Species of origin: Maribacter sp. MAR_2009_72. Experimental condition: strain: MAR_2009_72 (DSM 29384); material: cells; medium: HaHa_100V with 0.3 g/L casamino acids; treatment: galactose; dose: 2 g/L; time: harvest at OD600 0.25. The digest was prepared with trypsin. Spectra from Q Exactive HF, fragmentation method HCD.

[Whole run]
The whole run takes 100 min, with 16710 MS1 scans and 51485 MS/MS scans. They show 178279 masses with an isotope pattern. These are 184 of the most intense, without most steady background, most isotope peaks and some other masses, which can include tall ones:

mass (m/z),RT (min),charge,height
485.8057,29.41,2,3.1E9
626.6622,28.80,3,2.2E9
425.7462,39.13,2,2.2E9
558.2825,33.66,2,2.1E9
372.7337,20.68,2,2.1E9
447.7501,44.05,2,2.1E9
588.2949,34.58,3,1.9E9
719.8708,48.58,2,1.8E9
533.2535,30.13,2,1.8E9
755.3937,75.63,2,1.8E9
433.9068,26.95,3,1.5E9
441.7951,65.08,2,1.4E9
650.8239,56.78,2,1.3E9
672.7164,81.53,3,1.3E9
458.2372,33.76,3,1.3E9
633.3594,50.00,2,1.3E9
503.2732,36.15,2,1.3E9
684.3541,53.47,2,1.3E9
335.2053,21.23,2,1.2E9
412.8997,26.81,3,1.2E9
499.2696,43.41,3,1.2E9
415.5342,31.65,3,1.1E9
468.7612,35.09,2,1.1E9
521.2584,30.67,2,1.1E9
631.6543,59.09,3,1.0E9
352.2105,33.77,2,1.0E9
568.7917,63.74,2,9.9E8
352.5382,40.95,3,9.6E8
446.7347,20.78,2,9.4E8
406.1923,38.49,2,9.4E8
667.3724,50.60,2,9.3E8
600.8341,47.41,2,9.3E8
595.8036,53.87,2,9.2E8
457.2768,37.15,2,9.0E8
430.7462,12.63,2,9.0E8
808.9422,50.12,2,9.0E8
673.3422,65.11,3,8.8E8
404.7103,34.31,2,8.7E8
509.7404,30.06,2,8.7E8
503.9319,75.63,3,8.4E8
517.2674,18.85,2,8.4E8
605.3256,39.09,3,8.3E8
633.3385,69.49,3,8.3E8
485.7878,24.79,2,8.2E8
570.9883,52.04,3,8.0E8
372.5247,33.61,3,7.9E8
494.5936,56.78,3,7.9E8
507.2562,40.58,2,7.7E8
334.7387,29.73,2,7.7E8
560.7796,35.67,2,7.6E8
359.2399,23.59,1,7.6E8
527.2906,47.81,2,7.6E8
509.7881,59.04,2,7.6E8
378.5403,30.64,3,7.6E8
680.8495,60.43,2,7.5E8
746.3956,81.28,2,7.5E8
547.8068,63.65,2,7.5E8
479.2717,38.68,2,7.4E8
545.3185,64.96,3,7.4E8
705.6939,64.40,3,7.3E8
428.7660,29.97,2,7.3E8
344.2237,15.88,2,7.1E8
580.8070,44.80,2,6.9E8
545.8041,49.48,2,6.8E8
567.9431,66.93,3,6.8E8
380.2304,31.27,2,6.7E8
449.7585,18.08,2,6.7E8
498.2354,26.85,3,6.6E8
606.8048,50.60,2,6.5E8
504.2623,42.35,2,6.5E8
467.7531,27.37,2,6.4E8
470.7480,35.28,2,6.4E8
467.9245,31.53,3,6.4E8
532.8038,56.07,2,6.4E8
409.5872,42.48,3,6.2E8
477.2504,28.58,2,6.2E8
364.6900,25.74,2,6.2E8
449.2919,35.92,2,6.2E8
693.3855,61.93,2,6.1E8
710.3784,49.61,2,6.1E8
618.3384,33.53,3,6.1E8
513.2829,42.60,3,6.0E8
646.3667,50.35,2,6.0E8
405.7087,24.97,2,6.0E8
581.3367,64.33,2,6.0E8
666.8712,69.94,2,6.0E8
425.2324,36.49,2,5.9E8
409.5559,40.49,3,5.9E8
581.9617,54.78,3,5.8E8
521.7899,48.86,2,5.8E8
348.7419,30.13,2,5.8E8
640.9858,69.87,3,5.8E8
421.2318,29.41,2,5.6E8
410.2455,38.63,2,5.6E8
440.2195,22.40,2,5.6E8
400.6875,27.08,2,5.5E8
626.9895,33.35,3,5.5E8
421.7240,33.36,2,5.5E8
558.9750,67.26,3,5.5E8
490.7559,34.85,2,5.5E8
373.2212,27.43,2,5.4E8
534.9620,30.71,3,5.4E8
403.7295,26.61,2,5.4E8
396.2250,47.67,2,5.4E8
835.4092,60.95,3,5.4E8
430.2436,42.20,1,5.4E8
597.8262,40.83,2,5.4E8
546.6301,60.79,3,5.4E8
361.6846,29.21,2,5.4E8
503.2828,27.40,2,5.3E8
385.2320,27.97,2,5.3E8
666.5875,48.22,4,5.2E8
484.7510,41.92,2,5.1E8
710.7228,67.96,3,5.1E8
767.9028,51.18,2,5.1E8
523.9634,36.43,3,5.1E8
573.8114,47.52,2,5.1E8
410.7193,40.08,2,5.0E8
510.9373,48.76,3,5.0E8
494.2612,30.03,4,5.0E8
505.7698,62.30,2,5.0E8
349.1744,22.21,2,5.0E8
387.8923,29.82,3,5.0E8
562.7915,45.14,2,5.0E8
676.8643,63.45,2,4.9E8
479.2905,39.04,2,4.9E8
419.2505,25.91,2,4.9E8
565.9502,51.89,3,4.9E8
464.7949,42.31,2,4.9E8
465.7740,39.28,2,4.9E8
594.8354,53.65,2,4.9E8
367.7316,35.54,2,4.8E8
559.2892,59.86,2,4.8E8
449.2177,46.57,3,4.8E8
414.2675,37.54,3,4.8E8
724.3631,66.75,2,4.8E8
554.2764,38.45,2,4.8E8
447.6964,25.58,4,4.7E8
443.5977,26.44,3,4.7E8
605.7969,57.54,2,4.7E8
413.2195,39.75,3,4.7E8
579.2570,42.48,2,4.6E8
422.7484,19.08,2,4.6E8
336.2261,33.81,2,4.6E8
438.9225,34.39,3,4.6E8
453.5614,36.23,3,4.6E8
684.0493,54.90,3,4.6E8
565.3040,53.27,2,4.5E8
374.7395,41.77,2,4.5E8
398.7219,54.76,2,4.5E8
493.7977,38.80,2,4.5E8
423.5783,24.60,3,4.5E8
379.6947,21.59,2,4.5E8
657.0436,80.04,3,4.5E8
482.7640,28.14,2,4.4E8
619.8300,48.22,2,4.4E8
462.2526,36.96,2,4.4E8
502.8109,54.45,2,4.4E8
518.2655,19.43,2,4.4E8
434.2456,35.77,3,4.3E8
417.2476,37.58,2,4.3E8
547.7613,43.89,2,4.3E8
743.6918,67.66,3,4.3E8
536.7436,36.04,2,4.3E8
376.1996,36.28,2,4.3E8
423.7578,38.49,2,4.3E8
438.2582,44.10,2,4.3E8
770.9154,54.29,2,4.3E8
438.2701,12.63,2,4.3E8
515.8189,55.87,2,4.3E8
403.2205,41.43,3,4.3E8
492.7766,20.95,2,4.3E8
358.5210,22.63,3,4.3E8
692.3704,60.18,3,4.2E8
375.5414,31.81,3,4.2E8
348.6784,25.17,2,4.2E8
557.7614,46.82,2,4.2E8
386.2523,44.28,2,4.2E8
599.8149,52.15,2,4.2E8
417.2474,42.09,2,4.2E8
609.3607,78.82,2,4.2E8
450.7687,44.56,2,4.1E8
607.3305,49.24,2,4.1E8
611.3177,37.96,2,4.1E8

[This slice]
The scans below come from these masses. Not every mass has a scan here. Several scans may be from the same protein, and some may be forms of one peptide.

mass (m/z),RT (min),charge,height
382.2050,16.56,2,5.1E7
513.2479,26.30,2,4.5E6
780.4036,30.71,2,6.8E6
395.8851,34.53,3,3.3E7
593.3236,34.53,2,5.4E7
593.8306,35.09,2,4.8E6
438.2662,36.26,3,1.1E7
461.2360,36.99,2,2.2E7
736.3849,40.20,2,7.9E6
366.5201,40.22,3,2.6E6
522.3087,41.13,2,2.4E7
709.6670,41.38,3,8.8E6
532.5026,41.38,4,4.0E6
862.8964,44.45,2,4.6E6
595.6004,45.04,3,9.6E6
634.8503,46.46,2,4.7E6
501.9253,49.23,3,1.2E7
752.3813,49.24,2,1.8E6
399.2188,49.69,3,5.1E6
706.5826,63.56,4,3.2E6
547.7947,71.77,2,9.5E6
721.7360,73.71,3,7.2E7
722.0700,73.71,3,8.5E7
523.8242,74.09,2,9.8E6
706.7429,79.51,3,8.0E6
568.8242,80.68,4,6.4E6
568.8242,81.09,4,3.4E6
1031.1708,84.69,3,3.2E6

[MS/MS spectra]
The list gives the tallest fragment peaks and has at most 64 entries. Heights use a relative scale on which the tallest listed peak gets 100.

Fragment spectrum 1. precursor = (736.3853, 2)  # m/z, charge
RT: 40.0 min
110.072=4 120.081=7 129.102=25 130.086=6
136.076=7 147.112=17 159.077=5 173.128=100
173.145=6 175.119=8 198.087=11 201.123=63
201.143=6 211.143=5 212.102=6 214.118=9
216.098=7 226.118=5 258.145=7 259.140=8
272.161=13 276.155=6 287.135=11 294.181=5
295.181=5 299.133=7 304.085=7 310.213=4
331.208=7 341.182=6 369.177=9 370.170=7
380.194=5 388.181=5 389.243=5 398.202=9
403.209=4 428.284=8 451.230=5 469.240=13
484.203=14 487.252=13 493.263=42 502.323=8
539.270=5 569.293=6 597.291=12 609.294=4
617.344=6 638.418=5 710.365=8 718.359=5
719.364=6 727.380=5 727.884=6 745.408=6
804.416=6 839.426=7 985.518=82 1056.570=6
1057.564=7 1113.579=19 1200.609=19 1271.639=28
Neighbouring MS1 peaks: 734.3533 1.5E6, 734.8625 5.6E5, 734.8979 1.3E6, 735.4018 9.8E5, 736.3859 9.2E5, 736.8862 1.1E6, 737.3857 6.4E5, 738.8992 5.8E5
Annotated peaks: nothing assigned
Best hit: no confident match

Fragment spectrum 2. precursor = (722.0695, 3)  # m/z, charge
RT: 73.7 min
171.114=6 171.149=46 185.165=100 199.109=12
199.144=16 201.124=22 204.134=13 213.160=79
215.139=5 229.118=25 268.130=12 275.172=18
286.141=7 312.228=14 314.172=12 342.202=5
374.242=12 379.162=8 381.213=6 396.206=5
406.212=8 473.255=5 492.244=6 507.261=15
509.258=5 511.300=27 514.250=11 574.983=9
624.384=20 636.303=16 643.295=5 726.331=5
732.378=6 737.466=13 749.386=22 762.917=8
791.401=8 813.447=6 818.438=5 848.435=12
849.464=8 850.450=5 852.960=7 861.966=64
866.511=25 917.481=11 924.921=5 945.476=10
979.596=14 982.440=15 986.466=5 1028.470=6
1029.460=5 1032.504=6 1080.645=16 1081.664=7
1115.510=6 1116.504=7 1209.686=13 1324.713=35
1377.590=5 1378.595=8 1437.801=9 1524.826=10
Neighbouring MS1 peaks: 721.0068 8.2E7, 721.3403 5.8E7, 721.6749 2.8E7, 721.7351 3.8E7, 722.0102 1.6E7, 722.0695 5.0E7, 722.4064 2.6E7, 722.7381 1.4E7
Annotated peaks:
y3 +NIK	374.24
y4 +H	511.30
y5 +L	624.38
y6 +I	737.47
y7 +E	866.51
y8 +I	979.60
y9 +T	1080.65
y10 +E	1209.69
y11 +D	1324.71
y12 +I	1437.80
y13 +S	1524.83
y13²⁺	762.92
y14²⁺ +T	813.45
y15²⁺ +P	861.97
b2 +VI	213.16
b3 +V	312.23
y15-H2O²⁺	852.96
y16-H2O²⁺	917.48
a2	185.17
internal-PT-CO	171.11
internal-PT	199.11
internal-SI	201.12
internal-TI	215.14
internal-VE	229.12
internal-PTS-H2O	268.13
internal-PTS	286.14
internal-IVE	342.20
internal-PTSID	514.25
internal-PTSIDE	643.30
Best hit: VIVEPTSIDETIEILHNIK via the M+1 peak (0.85); or VIVEPTTVDETIEILHNIK via the M+1 peak (0.10)
Different peptides fit this precursor.

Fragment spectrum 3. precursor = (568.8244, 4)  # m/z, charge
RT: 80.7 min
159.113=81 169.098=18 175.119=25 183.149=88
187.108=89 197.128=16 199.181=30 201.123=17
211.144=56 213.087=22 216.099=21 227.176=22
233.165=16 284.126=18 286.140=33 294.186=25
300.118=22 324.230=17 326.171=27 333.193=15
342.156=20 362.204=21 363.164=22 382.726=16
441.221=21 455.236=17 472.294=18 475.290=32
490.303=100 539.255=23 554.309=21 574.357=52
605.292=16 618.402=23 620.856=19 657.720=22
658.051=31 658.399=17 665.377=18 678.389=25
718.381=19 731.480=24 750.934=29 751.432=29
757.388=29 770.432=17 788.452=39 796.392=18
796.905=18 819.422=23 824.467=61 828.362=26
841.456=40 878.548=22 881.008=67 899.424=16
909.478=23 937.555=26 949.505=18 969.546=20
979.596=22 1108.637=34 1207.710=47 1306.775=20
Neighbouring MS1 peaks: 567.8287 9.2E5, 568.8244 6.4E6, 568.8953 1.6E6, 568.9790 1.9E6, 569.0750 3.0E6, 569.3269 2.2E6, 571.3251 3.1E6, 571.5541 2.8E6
Annotated peaks:
y2 +FK	294.19
y3²⁺ +V	197.13
y4 +P	490.30
y5 +K	618.40
y6 +L	731.48
y7 +F	878.55
y8 +T	979.60
y9 +E	1108.64
y10 +V	1207.71
y11 +V	1306.78
y13²⁺ +GH	750.93
y14²⁺ +F	824.47
y15²⁺ +I	881.01
y16²⁺ +I	937.56
y17³⁺ +P	657.72
b2 +VS	187.11
y4-H2O	472.29
b2-H2O	169.10
b3-H2O	284.13
a2	159.11
internal-SDP	300.12
internal-PII	324.23
internal-DPI	326.17
internal-FGH	342.16
internal-PIIFGH	665.38
y17³⁺ M+1	658.05
y13²⁺ M+1	751.43
Best hit: VSDPIIFGHVVETFLKPVFK (0.99)
Likely interfering peptide: TNFIELAQDVVLNTK, 3+, precursor 568.98. Ions: b2 216.10, y3 362.20, b3 363.16, y4 475.29, y5 574.36, b5 605.29, b6 718.38, y7 788.45

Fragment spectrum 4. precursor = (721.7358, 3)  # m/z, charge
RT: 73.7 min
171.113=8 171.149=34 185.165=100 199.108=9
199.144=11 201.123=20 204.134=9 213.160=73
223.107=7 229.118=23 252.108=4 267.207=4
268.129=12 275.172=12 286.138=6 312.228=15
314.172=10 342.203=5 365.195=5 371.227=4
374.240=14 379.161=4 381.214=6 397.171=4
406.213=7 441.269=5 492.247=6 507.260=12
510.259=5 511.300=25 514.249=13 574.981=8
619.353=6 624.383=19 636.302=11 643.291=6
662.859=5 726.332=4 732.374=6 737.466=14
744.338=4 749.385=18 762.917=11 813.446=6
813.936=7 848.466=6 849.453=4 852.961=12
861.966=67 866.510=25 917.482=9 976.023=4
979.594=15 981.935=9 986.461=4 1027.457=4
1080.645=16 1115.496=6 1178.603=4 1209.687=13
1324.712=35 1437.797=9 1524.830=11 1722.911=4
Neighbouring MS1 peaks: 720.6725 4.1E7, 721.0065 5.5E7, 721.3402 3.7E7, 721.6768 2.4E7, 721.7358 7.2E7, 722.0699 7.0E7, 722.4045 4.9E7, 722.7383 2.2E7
Annotated peaks:
y3 +NIK	374.24
y4 +H	511.30
y5 +L	624.38
y6 +I	737.47
y7 +E	866.51
y8 +I	979.59
y9 +T	1080.65
y10 +E	1209.69
y11 +D	1324.71
y11²⁺	662.86
y12 +I	1437.80
y13 +S	1524.83
y13²⁺	762.92
y14²⁺ +T	813.45
y15²⁺ +P	861.97
y17²⁺ +VE	976.02
b2 +VI	213.16
b3 +V	312.23
b4 +E	441.27
y15-H2O²⁺	852.96
y16-H2O²⁺	917.48
a2	185.17
internal-PT-CO	171.11
internal-PT	199.11
internal-SI	201.12
internal-VE	229.12
internal-HN	252.11
internal-PTS-H2O	268.13
internal-PTS	286.14
internal-IVE	342.20
internal-LHN	365.20
internal-PTSID	514.25
internal-PTSIDE	643.29
Best hit: VIVEPTSIDETIEILHNIK (0.90); or VIVEPTTVDETIEILHNIK (0.10)
Different peptides fit this precursor.

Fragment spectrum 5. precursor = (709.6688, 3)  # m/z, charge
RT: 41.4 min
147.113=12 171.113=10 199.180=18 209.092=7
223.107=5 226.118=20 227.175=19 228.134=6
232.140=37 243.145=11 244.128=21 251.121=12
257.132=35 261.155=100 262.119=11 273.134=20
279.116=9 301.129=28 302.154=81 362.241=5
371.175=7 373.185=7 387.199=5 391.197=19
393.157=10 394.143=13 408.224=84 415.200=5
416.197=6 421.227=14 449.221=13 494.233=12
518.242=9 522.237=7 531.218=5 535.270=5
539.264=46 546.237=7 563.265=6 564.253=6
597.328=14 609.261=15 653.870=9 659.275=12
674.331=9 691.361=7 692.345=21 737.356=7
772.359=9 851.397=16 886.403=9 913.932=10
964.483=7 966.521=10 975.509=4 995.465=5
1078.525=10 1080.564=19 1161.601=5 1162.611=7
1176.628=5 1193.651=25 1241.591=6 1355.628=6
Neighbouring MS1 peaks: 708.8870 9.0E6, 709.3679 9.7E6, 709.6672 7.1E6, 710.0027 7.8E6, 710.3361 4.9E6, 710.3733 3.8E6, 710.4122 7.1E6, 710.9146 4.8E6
Annotated peaks:
y2 +GR	232.14
y4 +FD	494.23
y5 +D	609.26
y6 +K	737.36
y7 +N	851.40
y8 +L	964.48
y9 +N	1078.53
y10 +Y	1241.59
y11 +N	1355.63
y15²⁺	913.93
y16²⁺ +Y	995.47
b2 +HY	301.13
b4 +TE	531.22
b5 +Q	659.28
b6 +L	772.36
b7 +N	886.40
a2	273.13
internal-LNY	391.20
Best hit: HYTEQLNYNLNKDFDGR (0.99)
Likely interfering peptide: ILLNSQEFISKK, 2+, precursor 710.41. Ions: y1 147.11, b2 227.18, y3 362.24, y8 966.52, y9 1080.56, y10 1193.65

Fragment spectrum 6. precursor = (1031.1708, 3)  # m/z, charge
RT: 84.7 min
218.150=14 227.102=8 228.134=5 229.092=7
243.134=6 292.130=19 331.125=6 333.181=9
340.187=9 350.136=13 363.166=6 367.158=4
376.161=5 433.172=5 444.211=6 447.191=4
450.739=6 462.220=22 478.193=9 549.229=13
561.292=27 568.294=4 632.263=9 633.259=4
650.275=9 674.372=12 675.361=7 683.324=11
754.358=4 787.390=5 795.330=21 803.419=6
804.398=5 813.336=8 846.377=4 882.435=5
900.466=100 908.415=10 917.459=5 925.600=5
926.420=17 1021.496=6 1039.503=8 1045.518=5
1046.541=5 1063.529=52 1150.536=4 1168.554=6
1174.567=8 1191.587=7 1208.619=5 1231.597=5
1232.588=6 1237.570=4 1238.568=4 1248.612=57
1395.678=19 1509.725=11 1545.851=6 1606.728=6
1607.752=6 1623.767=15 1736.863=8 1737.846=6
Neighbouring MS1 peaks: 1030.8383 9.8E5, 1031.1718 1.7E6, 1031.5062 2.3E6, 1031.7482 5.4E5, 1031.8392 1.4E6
Annotated peaks:
y2 +AK	218.15
y3 +D	333.18
y4 +E	462.22
y5 +V	561.29
y6 +I	674.37
y7 +E	803.42
y8 +P	900.47
y8²⁺	450.74
y9 +Y	1063.53
y10 +Q	1191.59
y11 +G	1248.61
y12 +F	1395.68
y13 +N	1509.73
y14 +N	1623.77
y15 +I	1736.86
b3 +DAY	350.14
b4 +Q	478.19
b5 +A	549.23
b6 +T	650.28
b7 +Y	813.34
b8 +I	926.42
b9 +L	1039.50
b10 +E	1168.55
y4-H2O	444.21
y9-H2O	1045.52
y10-NH3	1174.57
y11-NH3	1231.60
y14-NH3	1606.73
b6-H2O	632.26
b6-NH3	633.26
b7-H2O	795.33
b8-H2O	908.42
b9-H2O	1021.50
b10-H2O	1150.54
b11-H2O	1237.57
b11-NH3	1238.57
internal-PE	227.10
internal-IN	228.13
internal-NN	229.09
internal-LE	243.13
internal-YQ	292.13
internal-PEI	340.19
internal-AYQ	363.17
internal-NNF	376.16
internal-PEIVED	683.32
Best hit: DAYQATYILESVINNFGQYPEIVEDAK via the M+1 peak (0.99)

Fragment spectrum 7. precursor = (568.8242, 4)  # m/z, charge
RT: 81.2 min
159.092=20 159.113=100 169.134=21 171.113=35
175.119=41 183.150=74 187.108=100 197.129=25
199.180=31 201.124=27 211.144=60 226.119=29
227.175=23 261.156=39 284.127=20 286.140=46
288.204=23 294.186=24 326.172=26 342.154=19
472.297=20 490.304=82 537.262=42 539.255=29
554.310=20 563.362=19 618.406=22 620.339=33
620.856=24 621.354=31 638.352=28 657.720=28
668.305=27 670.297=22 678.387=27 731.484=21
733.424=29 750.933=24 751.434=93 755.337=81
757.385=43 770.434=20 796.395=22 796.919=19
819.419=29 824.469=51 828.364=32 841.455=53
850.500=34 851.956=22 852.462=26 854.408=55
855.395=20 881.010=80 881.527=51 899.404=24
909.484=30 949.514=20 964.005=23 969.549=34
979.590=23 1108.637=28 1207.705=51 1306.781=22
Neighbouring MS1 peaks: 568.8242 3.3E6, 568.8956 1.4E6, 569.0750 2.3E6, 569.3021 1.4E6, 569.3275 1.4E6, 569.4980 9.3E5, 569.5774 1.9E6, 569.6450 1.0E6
Same precursor as scan 3. Shared peaks include scan 3's y6, y9, y10, y11, y13²⁺, y14²⁺, y15²⁺ and y17³⁺.
Annotated peaks:
y2 +FK	294.19
y3²⁺ +V	197.13
y4 +P	490.30
y6 +LK	731.48
y9 +ETF	1108.64
y10 +V	1207.71
y11 +V	1306.78
y13²⁺ +GH	750.93
y14²⁺ +F	824.47
y15²⁺ +I	881.01
y17³⁺ +PI	657.72
b2 +VS	187.11
y4-H2O	472.30
b3-H2O	284.13
a2	159.11
internal-DPI	326.17
internal-FGH	342.15
Best hit: VSDPIIFGHVVETFLKPVFK (0.99)

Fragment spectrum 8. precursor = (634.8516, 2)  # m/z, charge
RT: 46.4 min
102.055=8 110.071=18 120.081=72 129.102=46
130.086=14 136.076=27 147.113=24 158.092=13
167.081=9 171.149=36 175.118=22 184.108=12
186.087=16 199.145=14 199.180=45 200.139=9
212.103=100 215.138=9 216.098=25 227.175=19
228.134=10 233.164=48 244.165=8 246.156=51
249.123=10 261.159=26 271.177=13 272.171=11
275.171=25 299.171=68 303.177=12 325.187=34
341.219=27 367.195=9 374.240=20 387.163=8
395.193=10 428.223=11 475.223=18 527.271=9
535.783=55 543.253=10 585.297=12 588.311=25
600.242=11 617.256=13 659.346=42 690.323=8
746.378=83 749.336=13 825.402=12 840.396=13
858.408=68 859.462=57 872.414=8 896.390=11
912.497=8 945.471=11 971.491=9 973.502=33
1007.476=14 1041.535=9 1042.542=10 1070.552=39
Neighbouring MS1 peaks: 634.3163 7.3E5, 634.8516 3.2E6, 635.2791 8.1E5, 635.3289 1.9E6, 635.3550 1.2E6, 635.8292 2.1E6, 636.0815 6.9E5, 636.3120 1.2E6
Annotated peaks:
y1 +R	175.12
y2 +A	246.16
y4 +ND	475.22
y5 +L	588.31
y6 +A	659.35
y7 +S	746.38
y8 +L	859.46
y9 +N	973.50
y10 +P	1070.55
y10²⁺	535.78
b2 +VV	199.15
y1-NH3	158.09
y10-NH3²⁺	527.27
a2	171.15
internal-ALN	299.17
internal-PNL	325.19
Best hit: VVPNLSALNDAR (0.99)

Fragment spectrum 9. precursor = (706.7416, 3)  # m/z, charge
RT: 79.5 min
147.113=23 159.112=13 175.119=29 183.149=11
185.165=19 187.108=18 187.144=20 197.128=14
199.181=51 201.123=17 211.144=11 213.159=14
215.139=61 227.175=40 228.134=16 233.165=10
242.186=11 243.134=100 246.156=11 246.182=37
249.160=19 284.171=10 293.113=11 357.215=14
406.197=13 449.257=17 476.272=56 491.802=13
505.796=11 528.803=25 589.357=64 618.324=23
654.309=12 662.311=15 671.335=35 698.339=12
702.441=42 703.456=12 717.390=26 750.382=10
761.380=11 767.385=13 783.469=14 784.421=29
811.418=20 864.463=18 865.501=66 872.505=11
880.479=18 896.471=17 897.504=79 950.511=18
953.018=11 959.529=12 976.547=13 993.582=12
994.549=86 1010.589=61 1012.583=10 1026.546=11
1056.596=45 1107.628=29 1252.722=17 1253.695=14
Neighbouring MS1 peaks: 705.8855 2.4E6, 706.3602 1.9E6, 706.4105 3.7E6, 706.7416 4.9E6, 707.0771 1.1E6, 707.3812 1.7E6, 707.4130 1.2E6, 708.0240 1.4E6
Annotated peaks:
y1 +K	147.11
y2 +V	246.18
y4 +TE	476.27
y5 +I	589.36
y6 +I	702.44
y7 +Y	865.50
y8 +E	994.55
y9 +L	1107.63
b2 +LI	227.18
b7	783.47
b8 +N	897.50
b8²⁺	449.26
b9 +L	1010.59
b9²⁺	505.80
b11 +LE	1252.72
y3-H2O	357.22
b8-NH3	880.48
a2	199.18
internal-IT-CO	187.14
internal-IT-H2O	197.13
internal-IT	215.14
internal-NL	228.13
internal-LK	242.19
internal-LE	243.13
internal-EY	293.11
internal-LEY	406.20
Best hit: LILKGEENLLEYIITEVK via the M+1 peak (0.99)

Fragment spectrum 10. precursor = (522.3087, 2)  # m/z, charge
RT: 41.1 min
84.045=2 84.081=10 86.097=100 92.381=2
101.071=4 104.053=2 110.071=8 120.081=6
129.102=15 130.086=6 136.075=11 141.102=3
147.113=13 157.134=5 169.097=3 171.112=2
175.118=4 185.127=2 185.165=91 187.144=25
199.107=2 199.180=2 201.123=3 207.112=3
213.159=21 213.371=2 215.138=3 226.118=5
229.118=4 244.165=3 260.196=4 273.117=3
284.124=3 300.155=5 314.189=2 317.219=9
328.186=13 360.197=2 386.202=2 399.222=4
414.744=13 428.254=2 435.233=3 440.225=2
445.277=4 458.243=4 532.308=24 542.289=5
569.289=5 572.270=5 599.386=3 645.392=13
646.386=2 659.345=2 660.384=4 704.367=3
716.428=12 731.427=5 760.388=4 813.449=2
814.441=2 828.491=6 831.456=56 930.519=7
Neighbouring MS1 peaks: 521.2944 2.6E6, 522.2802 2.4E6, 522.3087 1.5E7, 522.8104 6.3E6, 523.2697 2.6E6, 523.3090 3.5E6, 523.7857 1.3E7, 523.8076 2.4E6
Annotated peaks:
y1 +K	147.11
y2 +L	260.20
y3 +G	317.22
y4 +Q	445.28
y5 +S	532.31
y6 +I	645.39
y7 +A	716.43
y8 +D	831.46
y9 +V	930.52
b2 +LV	213.16
b3 +D	328.19
b4 +A	399.22
y1-H2O	129.10
y1-NH3	130.09
y4-NH3	428.25
y8-H2O	813.45
a2	185.17
internal-AI-CO	157.13
internal-GL	171.11
internal-AI	185.13
internal-IS	201.12
internal-SQG	273.12
internal-DAI	300.16
internal-ISQG	386.20
immonium Q-NH3	84.05
immonium K-NH3	84.08
immonium L/I	86.10
immonium Q	101.07
Best hit: LVDAISQGLK (0.99)

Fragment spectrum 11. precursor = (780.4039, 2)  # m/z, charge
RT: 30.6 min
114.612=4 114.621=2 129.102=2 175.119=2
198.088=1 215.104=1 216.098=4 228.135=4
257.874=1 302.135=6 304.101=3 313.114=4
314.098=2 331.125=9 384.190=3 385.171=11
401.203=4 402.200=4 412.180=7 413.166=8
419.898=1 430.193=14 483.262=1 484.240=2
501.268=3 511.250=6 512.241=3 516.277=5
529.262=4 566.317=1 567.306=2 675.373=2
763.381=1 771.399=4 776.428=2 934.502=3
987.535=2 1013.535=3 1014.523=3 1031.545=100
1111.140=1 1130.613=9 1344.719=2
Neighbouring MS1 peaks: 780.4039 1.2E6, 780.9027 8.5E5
Annotated peaks:
y1 +R	175.12
y7	675.37
y8 +T	776.43
y10 +GT	934.50
y11 +P	1031.55
y11²⁺	516.28
y12 +V	1130.61
y14 +DV	1344.72
b2 +QS	216.10
b3 +D	331.13
b4 +V	430.19
b5 +V	529.26
y11-H2O	1013.54
y11-NH3	1014.52
b2-H2O	198.09
b3-H2O	313.11
b3-NH3	314.10
b4-H2O	412.18
b4-NH3	413.17
b5-H2O	511.25
b5-NH3	512.24
a4	402.20
a5	501.27
parent-H2O²⁺	771.40
internal-DV	215.10
internal-GAV	228.14
internal-SDV	302.14
internal-SDVV	401.20
Best hit: QSDVVPGTTTTAGAVR (0.99)

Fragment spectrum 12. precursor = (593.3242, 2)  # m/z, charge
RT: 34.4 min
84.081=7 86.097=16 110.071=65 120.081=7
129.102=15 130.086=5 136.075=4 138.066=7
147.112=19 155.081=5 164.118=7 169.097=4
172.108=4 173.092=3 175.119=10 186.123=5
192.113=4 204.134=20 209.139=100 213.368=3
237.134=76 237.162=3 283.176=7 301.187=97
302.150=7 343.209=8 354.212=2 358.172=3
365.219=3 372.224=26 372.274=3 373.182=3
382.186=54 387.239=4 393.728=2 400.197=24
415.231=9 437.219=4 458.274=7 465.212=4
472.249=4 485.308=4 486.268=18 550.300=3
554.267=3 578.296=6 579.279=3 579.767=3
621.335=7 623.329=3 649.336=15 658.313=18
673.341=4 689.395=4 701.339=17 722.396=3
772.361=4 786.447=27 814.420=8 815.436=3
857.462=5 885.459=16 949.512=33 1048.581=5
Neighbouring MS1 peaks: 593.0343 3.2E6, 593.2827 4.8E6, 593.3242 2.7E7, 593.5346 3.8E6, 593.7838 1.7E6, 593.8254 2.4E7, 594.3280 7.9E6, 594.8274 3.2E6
Annotated peaks:
y1 +K	147.11
y2 +G	204.13
y3 +P	301.19
y4 +A	372.22
y5 +I	485.31
y7 +GF	689.40
y8 +P	786.45
y8²⁺	393.73
y9 +Y	949.51
y10 +V	1048.58
b2 +HV	237.13
b3 +Y	400.20
b5 +PG	554.27
b6 +F	701.34
b7 +I	814.42
b8 +A	885.46
y1-H2O	129.10
y1-NH3	130.09
y2-H2O	186.12
y3-H2O	283.18
y4-H2O	354.21
b3-H2O	382.19
a2	209.14
a6	673.34
a8	857.46
internal-PG	155.08
internal-AP	169.10
internal-PGF	302.15
internal-PGFI	415.23
internal-YPGF	465.21
internal-PGFIA	486.27
immonium K-NH3	84.08
immonium L/I	86.10
immonium H	110.07
immonium F	120.08
immonium Y	136.08
Best hit: HVYPGFIAPGK (0.99)

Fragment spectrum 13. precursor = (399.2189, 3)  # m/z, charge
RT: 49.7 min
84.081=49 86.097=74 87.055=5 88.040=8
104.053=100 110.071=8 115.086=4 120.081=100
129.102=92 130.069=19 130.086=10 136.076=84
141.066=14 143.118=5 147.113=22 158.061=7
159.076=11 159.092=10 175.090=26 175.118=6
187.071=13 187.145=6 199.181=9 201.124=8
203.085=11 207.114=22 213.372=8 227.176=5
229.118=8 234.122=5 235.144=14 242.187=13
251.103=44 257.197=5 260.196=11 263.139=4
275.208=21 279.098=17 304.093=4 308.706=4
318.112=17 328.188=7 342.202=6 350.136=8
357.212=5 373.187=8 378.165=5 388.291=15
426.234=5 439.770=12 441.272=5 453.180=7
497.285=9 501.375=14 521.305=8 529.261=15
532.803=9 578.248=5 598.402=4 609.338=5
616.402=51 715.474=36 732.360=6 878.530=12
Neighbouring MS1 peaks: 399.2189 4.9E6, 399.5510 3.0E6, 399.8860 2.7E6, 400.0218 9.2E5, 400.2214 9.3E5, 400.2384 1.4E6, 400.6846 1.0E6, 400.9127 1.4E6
Annotated peaks:
y1 +K	147.11
y2 +K	275.21
y3 +L	388.29
y4 +L	501.38
y5 +D	616.40
y5²⁺	308.71
y6 +V	715.47
y7 +Y	878.53
y7²⁺	439.77
y8²⁺ +D	497.29
y9²⁺ +A	532.80
b2 +MA	203.09
b3 +D	318.11
y1-H2O	129.10
y1-NH3	130.09
y2-H2O	257.20
a2	175.09
internal-AD-CO	159.08
internal-AD	187.07
internal-LL-CO	199.18
internal-DL-CO	201.12
internal-LL	227.18
internal-DL	229.12
internal-YV-CO	235.14
internal-LK	242.19
internal-DY-CO	251.10
internal-YV	263.14
internal-DY	279.10
internal-VDL	328.19
internal-DLL	342.20
internal-ADY	350.14
internal-DYV	378.17
internal-VDLL	441.27
immonium K-NH3	84.08
immonium L/I	86.10
immonium D	88.04
immonium M	104.05
immonium Y	136.08
Best hit: MADYVDLLKK (0.99)

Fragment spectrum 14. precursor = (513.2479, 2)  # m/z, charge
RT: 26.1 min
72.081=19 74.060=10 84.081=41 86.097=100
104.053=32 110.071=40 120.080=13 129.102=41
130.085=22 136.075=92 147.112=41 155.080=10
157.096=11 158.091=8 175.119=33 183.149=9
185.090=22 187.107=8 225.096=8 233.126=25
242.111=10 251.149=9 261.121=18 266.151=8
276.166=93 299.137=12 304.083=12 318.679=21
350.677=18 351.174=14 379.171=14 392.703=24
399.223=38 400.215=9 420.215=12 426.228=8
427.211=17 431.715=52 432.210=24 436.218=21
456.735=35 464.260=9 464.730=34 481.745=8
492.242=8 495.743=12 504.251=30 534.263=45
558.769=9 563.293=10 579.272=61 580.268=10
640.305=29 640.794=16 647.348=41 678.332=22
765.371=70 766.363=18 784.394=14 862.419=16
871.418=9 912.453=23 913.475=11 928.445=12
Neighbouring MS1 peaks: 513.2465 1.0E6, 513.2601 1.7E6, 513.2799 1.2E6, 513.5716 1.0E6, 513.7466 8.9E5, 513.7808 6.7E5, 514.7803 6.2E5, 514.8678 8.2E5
Annotated peaks:
y1 +R	175.12
y2 +T	276.17
y4 +TD	492.24
y5 +S	579.27
y6 +V	678.33
y7 +S	765.37
y8 +P	862.42
y8²⁺	431.72
b2 +YP	261.12
b5 +SVS	534.26
y1-NH3	158.09
a2	233.13
parent-H2O²⁺	504.25
immonium V	72.08
immonium T	74.06
immonium Y	136.08
Best hit: YPSVSTDTR (0.99)

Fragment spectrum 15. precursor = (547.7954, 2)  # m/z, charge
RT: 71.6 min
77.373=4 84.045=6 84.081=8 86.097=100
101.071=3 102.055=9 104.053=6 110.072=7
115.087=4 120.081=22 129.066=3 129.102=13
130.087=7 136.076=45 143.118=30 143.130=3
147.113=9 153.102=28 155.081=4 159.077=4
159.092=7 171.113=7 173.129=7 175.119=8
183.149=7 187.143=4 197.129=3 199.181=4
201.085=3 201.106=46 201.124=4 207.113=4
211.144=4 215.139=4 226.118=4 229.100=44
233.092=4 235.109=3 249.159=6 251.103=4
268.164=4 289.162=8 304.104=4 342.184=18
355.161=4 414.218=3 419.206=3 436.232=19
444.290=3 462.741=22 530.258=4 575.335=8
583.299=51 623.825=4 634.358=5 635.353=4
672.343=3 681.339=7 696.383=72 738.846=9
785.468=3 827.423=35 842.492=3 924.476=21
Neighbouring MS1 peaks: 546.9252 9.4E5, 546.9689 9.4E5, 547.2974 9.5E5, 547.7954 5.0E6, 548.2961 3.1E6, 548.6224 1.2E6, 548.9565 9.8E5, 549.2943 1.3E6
Annotated peaks:
y1 +R	175.12
y3 +GG	289.16
y4 +F	436.23
y5 +F	583.30
y6 +L	696.38
y7 +M	827.42
y7²⁺	414.22
y8 +P	924.48
y8²⁺	462.74
b2 +GL	171.11
b3 +P	268.16
y4-NH3	419.21
b2-H2O	153.10
a2	143.12
internal-LP-CO	183.15
internal-PM-CO	201.11
internal-LP	211.14
internal-PM	229.10
internal-LPM	342.18
immonium L/I	86.10
immonium M	104.05
immonium F	120.08
Best hit: GLPMLFFGGR (0.99)

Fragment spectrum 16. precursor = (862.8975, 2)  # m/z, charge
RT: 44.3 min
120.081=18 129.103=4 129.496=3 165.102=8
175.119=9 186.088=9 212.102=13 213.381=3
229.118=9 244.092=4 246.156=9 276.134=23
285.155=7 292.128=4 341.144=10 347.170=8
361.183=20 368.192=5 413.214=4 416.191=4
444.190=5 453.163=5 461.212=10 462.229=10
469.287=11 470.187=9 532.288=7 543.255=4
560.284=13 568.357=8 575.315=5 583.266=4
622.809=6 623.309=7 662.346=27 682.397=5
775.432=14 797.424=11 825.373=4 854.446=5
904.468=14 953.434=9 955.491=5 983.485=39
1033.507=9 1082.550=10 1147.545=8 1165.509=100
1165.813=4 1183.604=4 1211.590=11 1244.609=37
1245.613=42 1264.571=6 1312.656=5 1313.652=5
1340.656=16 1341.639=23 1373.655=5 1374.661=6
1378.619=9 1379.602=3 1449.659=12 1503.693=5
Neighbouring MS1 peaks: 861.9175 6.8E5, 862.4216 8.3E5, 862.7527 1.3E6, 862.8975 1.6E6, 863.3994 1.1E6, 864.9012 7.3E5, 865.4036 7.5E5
Annotated peaks:
y1 +R	175.12
y3 +GE	361.18
y7	825.37
y8 +Q	953.43
y10 +PD	1165.51
y10²⁺	583.27
y11 +V	1264.57
y12 +N	1378.62
y13 +A	1449.66
b2 +FQ	276.13
b3 +A	347.17
b4 +N	461.21
b5 +V	560.28
b4-NH3	444.19
b5-NH3	543.26
a5	532.29
internal-ANV	285.16
internal-PDQ	341.14
internal-QANV	413.21
immonium F	120.08
Best hit: FQANVPDQTFTDGER (0.99)
Likely interfering peptide: NRVVVNDGEVEEPNEEISLSEAR, 3+, precursor 862.09. Ions: y2 246.16, y4 462.23, b4 469.29, b5 568.36, y5 575.32, y6 662.35, b6 682.40, y7 775.43, b7 797.42, b8 854.45, y8 904.47, b9 983.49, y11 1244.61, y12 1373.66

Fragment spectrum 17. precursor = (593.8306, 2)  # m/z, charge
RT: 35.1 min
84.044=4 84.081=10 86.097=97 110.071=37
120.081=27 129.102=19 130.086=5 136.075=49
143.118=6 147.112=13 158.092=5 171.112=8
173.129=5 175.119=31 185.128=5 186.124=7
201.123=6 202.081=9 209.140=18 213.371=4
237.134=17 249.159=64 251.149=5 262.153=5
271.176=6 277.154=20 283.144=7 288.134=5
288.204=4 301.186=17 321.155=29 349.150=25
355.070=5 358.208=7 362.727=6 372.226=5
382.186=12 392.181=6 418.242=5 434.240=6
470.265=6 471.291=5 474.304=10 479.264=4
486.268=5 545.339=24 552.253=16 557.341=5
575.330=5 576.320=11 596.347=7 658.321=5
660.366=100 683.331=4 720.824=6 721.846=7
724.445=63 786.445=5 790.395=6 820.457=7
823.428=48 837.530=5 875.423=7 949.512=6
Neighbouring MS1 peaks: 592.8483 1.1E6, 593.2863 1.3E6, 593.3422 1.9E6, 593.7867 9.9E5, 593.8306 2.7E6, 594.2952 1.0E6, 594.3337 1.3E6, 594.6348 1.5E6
Annotated peaks:
y1 +K	147.11
y3 +PG	301.19
y4 +A	372.23
y8	786.45
y9 +Y	949.51
b2 +HV	237.13
y1-H2O	129.10
y1-NH3	130.09
y2-H2O	186.12
b3-H2O	382.19
b6-H2O	683.33
a2	209.14
internal-PGFIA	486.27
immonium K-NH3	84.08
immonium L/I	86.10
immonium H	110.07
immonium F	120.08
immonium Y	136.08
Best hit: HVYPGFIAPGK via the M+1 peak (0.70)

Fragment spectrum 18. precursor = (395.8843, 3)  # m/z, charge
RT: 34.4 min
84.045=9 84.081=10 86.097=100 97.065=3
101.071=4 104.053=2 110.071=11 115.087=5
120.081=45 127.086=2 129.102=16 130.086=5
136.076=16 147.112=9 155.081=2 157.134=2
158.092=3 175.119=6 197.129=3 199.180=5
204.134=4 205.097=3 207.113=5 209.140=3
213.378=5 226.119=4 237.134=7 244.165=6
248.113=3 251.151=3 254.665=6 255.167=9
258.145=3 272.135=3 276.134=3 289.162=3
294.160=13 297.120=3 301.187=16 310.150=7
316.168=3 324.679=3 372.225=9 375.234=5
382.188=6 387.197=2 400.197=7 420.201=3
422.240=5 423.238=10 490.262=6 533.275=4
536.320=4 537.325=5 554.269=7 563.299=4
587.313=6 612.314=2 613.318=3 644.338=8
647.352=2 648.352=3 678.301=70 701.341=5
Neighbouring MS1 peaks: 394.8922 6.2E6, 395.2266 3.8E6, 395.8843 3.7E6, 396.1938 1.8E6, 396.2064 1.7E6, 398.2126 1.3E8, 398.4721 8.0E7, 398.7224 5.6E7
The same neutral mass as scan 12, at another charge and at about the same time. The peaks in common include scan 12's b2, b3, b5, b6, y1, y2, y3 and y4.
Annotated peaks:
y1 +K	147.11
y2 +G	204.13
y3 +P	301.19
y4 +A	372.23
b2 +HV	237.13
b3 +Y	400.20
b5 +PG	554.27
b6 +F	701.34
y1-H2O	129.10
y1-NH3	130.09
b3-H2O	382.19
a2	209.14
internal-PG-CO	127.09
internal-PG	155.08
internal-GF	205.10
internal-APG	226.12
immonium K-NH3	84.08
immonium L/I	86.10
immonium H	110.07
immonium F	120.08
immonium Y	136.08
Best hit: HVYPGFIAPGK (0.99)

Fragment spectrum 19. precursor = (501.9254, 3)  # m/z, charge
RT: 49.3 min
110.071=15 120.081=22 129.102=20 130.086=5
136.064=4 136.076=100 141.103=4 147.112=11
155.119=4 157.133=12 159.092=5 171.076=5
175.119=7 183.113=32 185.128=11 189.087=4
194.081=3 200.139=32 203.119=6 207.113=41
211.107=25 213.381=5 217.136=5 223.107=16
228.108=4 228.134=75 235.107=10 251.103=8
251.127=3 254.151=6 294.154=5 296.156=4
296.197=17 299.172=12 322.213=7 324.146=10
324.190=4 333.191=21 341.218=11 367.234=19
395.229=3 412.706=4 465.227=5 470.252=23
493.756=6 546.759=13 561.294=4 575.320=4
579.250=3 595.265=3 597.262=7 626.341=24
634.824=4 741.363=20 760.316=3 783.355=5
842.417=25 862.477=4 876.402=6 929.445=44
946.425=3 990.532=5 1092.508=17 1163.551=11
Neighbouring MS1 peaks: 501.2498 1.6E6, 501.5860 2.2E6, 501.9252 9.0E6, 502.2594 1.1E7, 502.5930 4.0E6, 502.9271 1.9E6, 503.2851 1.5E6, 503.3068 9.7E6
Annotated peaks:
y1 +K	147.11
y2 +W	333.19
y3 +H	470.25
y5 +GV	626.34
y6 +D	741.36
y7 +T	842.42
y8 +S	929.45
y8²⁺	465.23
y9 +Y	1092.51
y9²⁺	546.76
y10 +A	1163.55
b2 +LN	228.13
b3 +L	341.22
b5 +AY	575.32
y1-H2O	129.10
y1-NH3	130.09
y7-H2O²⁺	412.71
b2-NH3	211.11
b3-NH3	324.19
b4-NH3	395.23
a2	200.14
internal-LA-CO	157.13
internal-ST-H2O	171.08
internal-LA	185.13
internal-ST	189.09
internal-AY-CO	207.11
internal-YS-CO	223.11
internal-AY	235.11
internal-YS	251.10
internal-GVH	294.15
internal-NLA	299.17
internal-HW	324.15
immonium H	110.07
immonium Y	136.08
immonium W	159.09
Best hit: LNLAYSTDGVHWK (0.99)

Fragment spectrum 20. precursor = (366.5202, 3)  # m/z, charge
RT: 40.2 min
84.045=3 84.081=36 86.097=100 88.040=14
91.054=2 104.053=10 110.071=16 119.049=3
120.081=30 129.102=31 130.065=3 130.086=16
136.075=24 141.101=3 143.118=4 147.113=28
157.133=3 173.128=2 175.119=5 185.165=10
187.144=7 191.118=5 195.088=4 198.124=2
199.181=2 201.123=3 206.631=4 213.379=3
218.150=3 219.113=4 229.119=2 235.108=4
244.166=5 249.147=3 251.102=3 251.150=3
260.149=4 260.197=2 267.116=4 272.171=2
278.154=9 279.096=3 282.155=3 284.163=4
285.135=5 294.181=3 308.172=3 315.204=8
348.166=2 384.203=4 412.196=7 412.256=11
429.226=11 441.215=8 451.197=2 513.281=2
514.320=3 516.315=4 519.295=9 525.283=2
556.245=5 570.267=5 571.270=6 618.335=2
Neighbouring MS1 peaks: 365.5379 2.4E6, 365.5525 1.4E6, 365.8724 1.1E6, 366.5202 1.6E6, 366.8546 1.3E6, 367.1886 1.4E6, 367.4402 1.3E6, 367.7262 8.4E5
Annotated peaks:
y1 +K	147.11
y2 +M	278.15
y3 +Y	441.22
y4 +D	556.25
b3 +KWN	429.23
y1-H2O	129.10
y1-NH3	130.09
b3-NH3	412.20
b4-NH3	525.28
internal-LD-CO	201.12
internal-LD	229.12
internal-DY-CO	251.10
internal-DY	279.10
immonium K-NH3	84.08
immonium L/I	86.10
immonium D	88.04
immonium M	104.05
immonium Y	136.08
Best hit: KWNLDYMK (0.99)

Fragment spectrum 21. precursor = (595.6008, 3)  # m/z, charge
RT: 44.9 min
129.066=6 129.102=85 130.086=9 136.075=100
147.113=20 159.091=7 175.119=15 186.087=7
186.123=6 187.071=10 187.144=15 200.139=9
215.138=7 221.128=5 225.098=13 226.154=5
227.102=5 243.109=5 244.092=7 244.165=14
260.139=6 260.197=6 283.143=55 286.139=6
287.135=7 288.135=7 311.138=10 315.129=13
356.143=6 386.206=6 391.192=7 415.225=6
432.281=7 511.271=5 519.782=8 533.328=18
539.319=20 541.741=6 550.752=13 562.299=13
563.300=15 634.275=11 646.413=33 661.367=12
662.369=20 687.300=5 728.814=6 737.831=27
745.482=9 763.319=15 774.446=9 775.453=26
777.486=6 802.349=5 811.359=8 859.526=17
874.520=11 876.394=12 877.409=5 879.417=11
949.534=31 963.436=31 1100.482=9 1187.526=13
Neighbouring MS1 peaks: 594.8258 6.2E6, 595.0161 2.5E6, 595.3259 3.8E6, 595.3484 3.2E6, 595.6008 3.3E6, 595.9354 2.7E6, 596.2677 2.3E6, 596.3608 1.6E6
Annotated peaks:
y1 +R	175.12
y3 +SE	391.19
y5 +NE	634.28
y6 +E	763.32
y7 +L	876.39
y8 +S	963.44
y9 +H	1100.48
y9²⁺	550.75
y10 +S	1187.53
y11²⁺ +W	687.30
y12²⁺ +T	737.83
y13²⁺ +F	811.36
b2 +YF	311.14
y2-NH3	287.14
y9-H2O²⁺	541.74
y12-H2O²⁺	728.81
y13-H2O²⁺	802.35
a2	283.14
immonium Y	136.08
immonium W	159.09
Best hit: YFTWSHSLENESER (0.99)

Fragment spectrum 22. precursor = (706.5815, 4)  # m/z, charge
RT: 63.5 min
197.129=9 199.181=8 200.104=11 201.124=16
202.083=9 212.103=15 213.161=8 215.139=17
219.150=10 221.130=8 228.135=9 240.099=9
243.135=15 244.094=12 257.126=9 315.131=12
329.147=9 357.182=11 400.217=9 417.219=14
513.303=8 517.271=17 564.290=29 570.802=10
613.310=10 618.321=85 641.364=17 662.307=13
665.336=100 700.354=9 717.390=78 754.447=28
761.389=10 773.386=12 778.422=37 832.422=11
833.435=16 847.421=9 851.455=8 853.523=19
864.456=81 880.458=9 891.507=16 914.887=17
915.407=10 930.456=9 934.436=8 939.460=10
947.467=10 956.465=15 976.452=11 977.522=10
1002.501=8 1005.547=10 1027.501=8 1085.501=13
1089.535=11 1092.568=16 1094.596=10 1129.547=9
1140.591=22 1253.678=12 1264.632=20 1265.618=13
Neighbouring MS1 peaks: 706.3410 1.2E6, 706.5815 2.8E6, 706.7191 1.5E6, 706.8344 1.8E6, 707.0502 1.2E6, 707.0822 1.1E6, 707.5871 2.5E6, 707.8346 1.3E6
Annotated peaks: nothing assigned
Best hit: no peptide assigned

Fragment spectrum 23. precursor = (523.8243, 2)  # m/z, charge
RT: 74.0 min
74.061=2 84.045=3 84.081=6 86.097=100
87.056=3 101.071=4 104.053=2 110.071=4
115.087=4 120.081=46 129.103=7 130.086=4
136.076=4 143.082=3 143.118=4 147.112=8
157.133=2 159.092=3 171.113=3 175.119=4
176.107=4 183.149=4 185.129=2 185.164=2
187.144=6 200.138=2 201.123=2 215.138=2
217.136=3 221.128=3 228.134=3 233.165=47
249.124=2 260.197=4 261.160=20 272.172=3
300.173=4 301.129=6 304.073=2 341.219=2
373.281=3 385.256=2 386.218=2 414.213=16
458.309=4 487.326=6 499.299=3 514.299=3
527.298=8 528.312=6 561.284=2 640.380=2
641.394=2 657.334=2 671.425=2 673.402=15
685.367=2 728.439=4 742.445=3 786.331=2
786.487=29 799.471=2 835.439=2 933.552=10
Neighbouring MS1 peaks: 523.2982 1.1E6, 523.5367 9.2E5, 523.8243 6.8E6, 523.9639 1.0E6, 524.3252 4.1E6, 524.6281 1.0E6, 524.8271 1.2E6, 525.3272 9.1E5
Annotated peaks:
y1 +K	147.11
y2 +L	260.20
y3 +I	373.28
y4 +N	487.33
y5 +W	673.40
y6 +L	786.49
y7 +F	933.55
b2 +IF	261.16
y1-H2O	129.10
y1-NH3	130.09
b5-NH3	657.33
a2	233.17
internal-NI-CO	200.14
internal-NI	228.13
internal-LW	300.17
internal-WN	301.13
internal-NIL	341.22
internal-LWN	414.21
internal-LWNI	527.30
internal-FLWN	561.28
immonium K-NH3	84.08
immonium L/I	86.10
immonium N	87.06
immonium F	120.08
immonium W	159.09
Best hit: IFLWNILK (0.99)

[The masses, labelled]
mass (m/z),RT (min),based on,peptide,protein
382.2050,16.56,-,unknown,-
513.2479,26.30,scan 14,YPSVSTDTR,-
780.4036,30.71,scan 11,QSDVVPGTTTTAGAVR,-
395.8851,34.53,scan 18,HVYPGFIAPGK,-
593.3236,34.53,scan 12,HVYPGFIAPGK,-
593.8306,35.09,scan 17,HVYPGFIAPGK via the M+1 peak (uncertain),-
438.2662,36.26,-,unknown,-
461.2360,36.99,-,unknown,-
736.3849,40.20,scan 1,unknown,-
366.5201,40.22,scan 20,KWNLDYMK,Cupin-like domain-containing protein (A0ABY0UZ85)
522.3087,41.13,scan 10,LVDAISQGLK,-
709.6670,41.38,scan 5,HYTEQLNYNLNKDFDGR,-
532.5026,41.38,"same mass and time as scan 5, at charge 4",HYTEQLNYNLNKDFDGR,-
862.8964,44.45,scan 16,FQANVPDQTFTDGER,-
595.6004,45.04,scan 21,YFTWSHSLENESER,-
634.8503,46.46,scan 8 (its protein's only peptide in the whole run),VVPNLSALNDAR,HlyD family secretion protein (A0A1H4MZ00) (rests on one peptide)
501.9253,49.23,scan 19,LNLAYSTDGVHWK,-
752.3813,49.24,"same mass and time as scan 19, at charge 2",LNLAYSTDGVHWK,-
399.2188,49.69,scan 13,MADYVDLLKK,Cupin-like domain-containing protein (A0ABY0UZ85)
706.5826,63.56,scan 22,unknown,-
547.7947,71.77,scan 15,GLPMLFFGGR,Cupin-like domain-containing protein (A0ABY0UZ85)
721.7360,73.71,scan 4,VIVEPTSIDETIEILHNIK,-
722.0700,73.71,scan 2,VIVEPTSIDETIEILHNIK via the M+1 peak,-
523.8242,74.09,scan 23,IFLWNILK,Cupin-like domain-containing protein (A0ABY0UZ85)
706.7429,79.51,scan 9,LILKGEENLLEYIITEVK via the M+1 peak,-
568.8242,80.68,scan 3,VSDPIIFGHVVETFLKPVFK,-
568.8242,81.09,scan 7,VSDPIIFGHVVETFLKPVFK,-
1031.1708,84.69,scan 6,DAYQATYILESVINNFGQYPEIVEDAK via the M+1 peak,-

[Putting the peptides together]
- Scans 13, 15, 20 and 23: 4 peptides of Cupin-like domain-containing protein (SAMN05192545_3711, A0ABY0UZ85, Maribacter dokdonensis). These scans cover residues 42-49, 80-89, 96-103 and 124-133 of its 290 residues.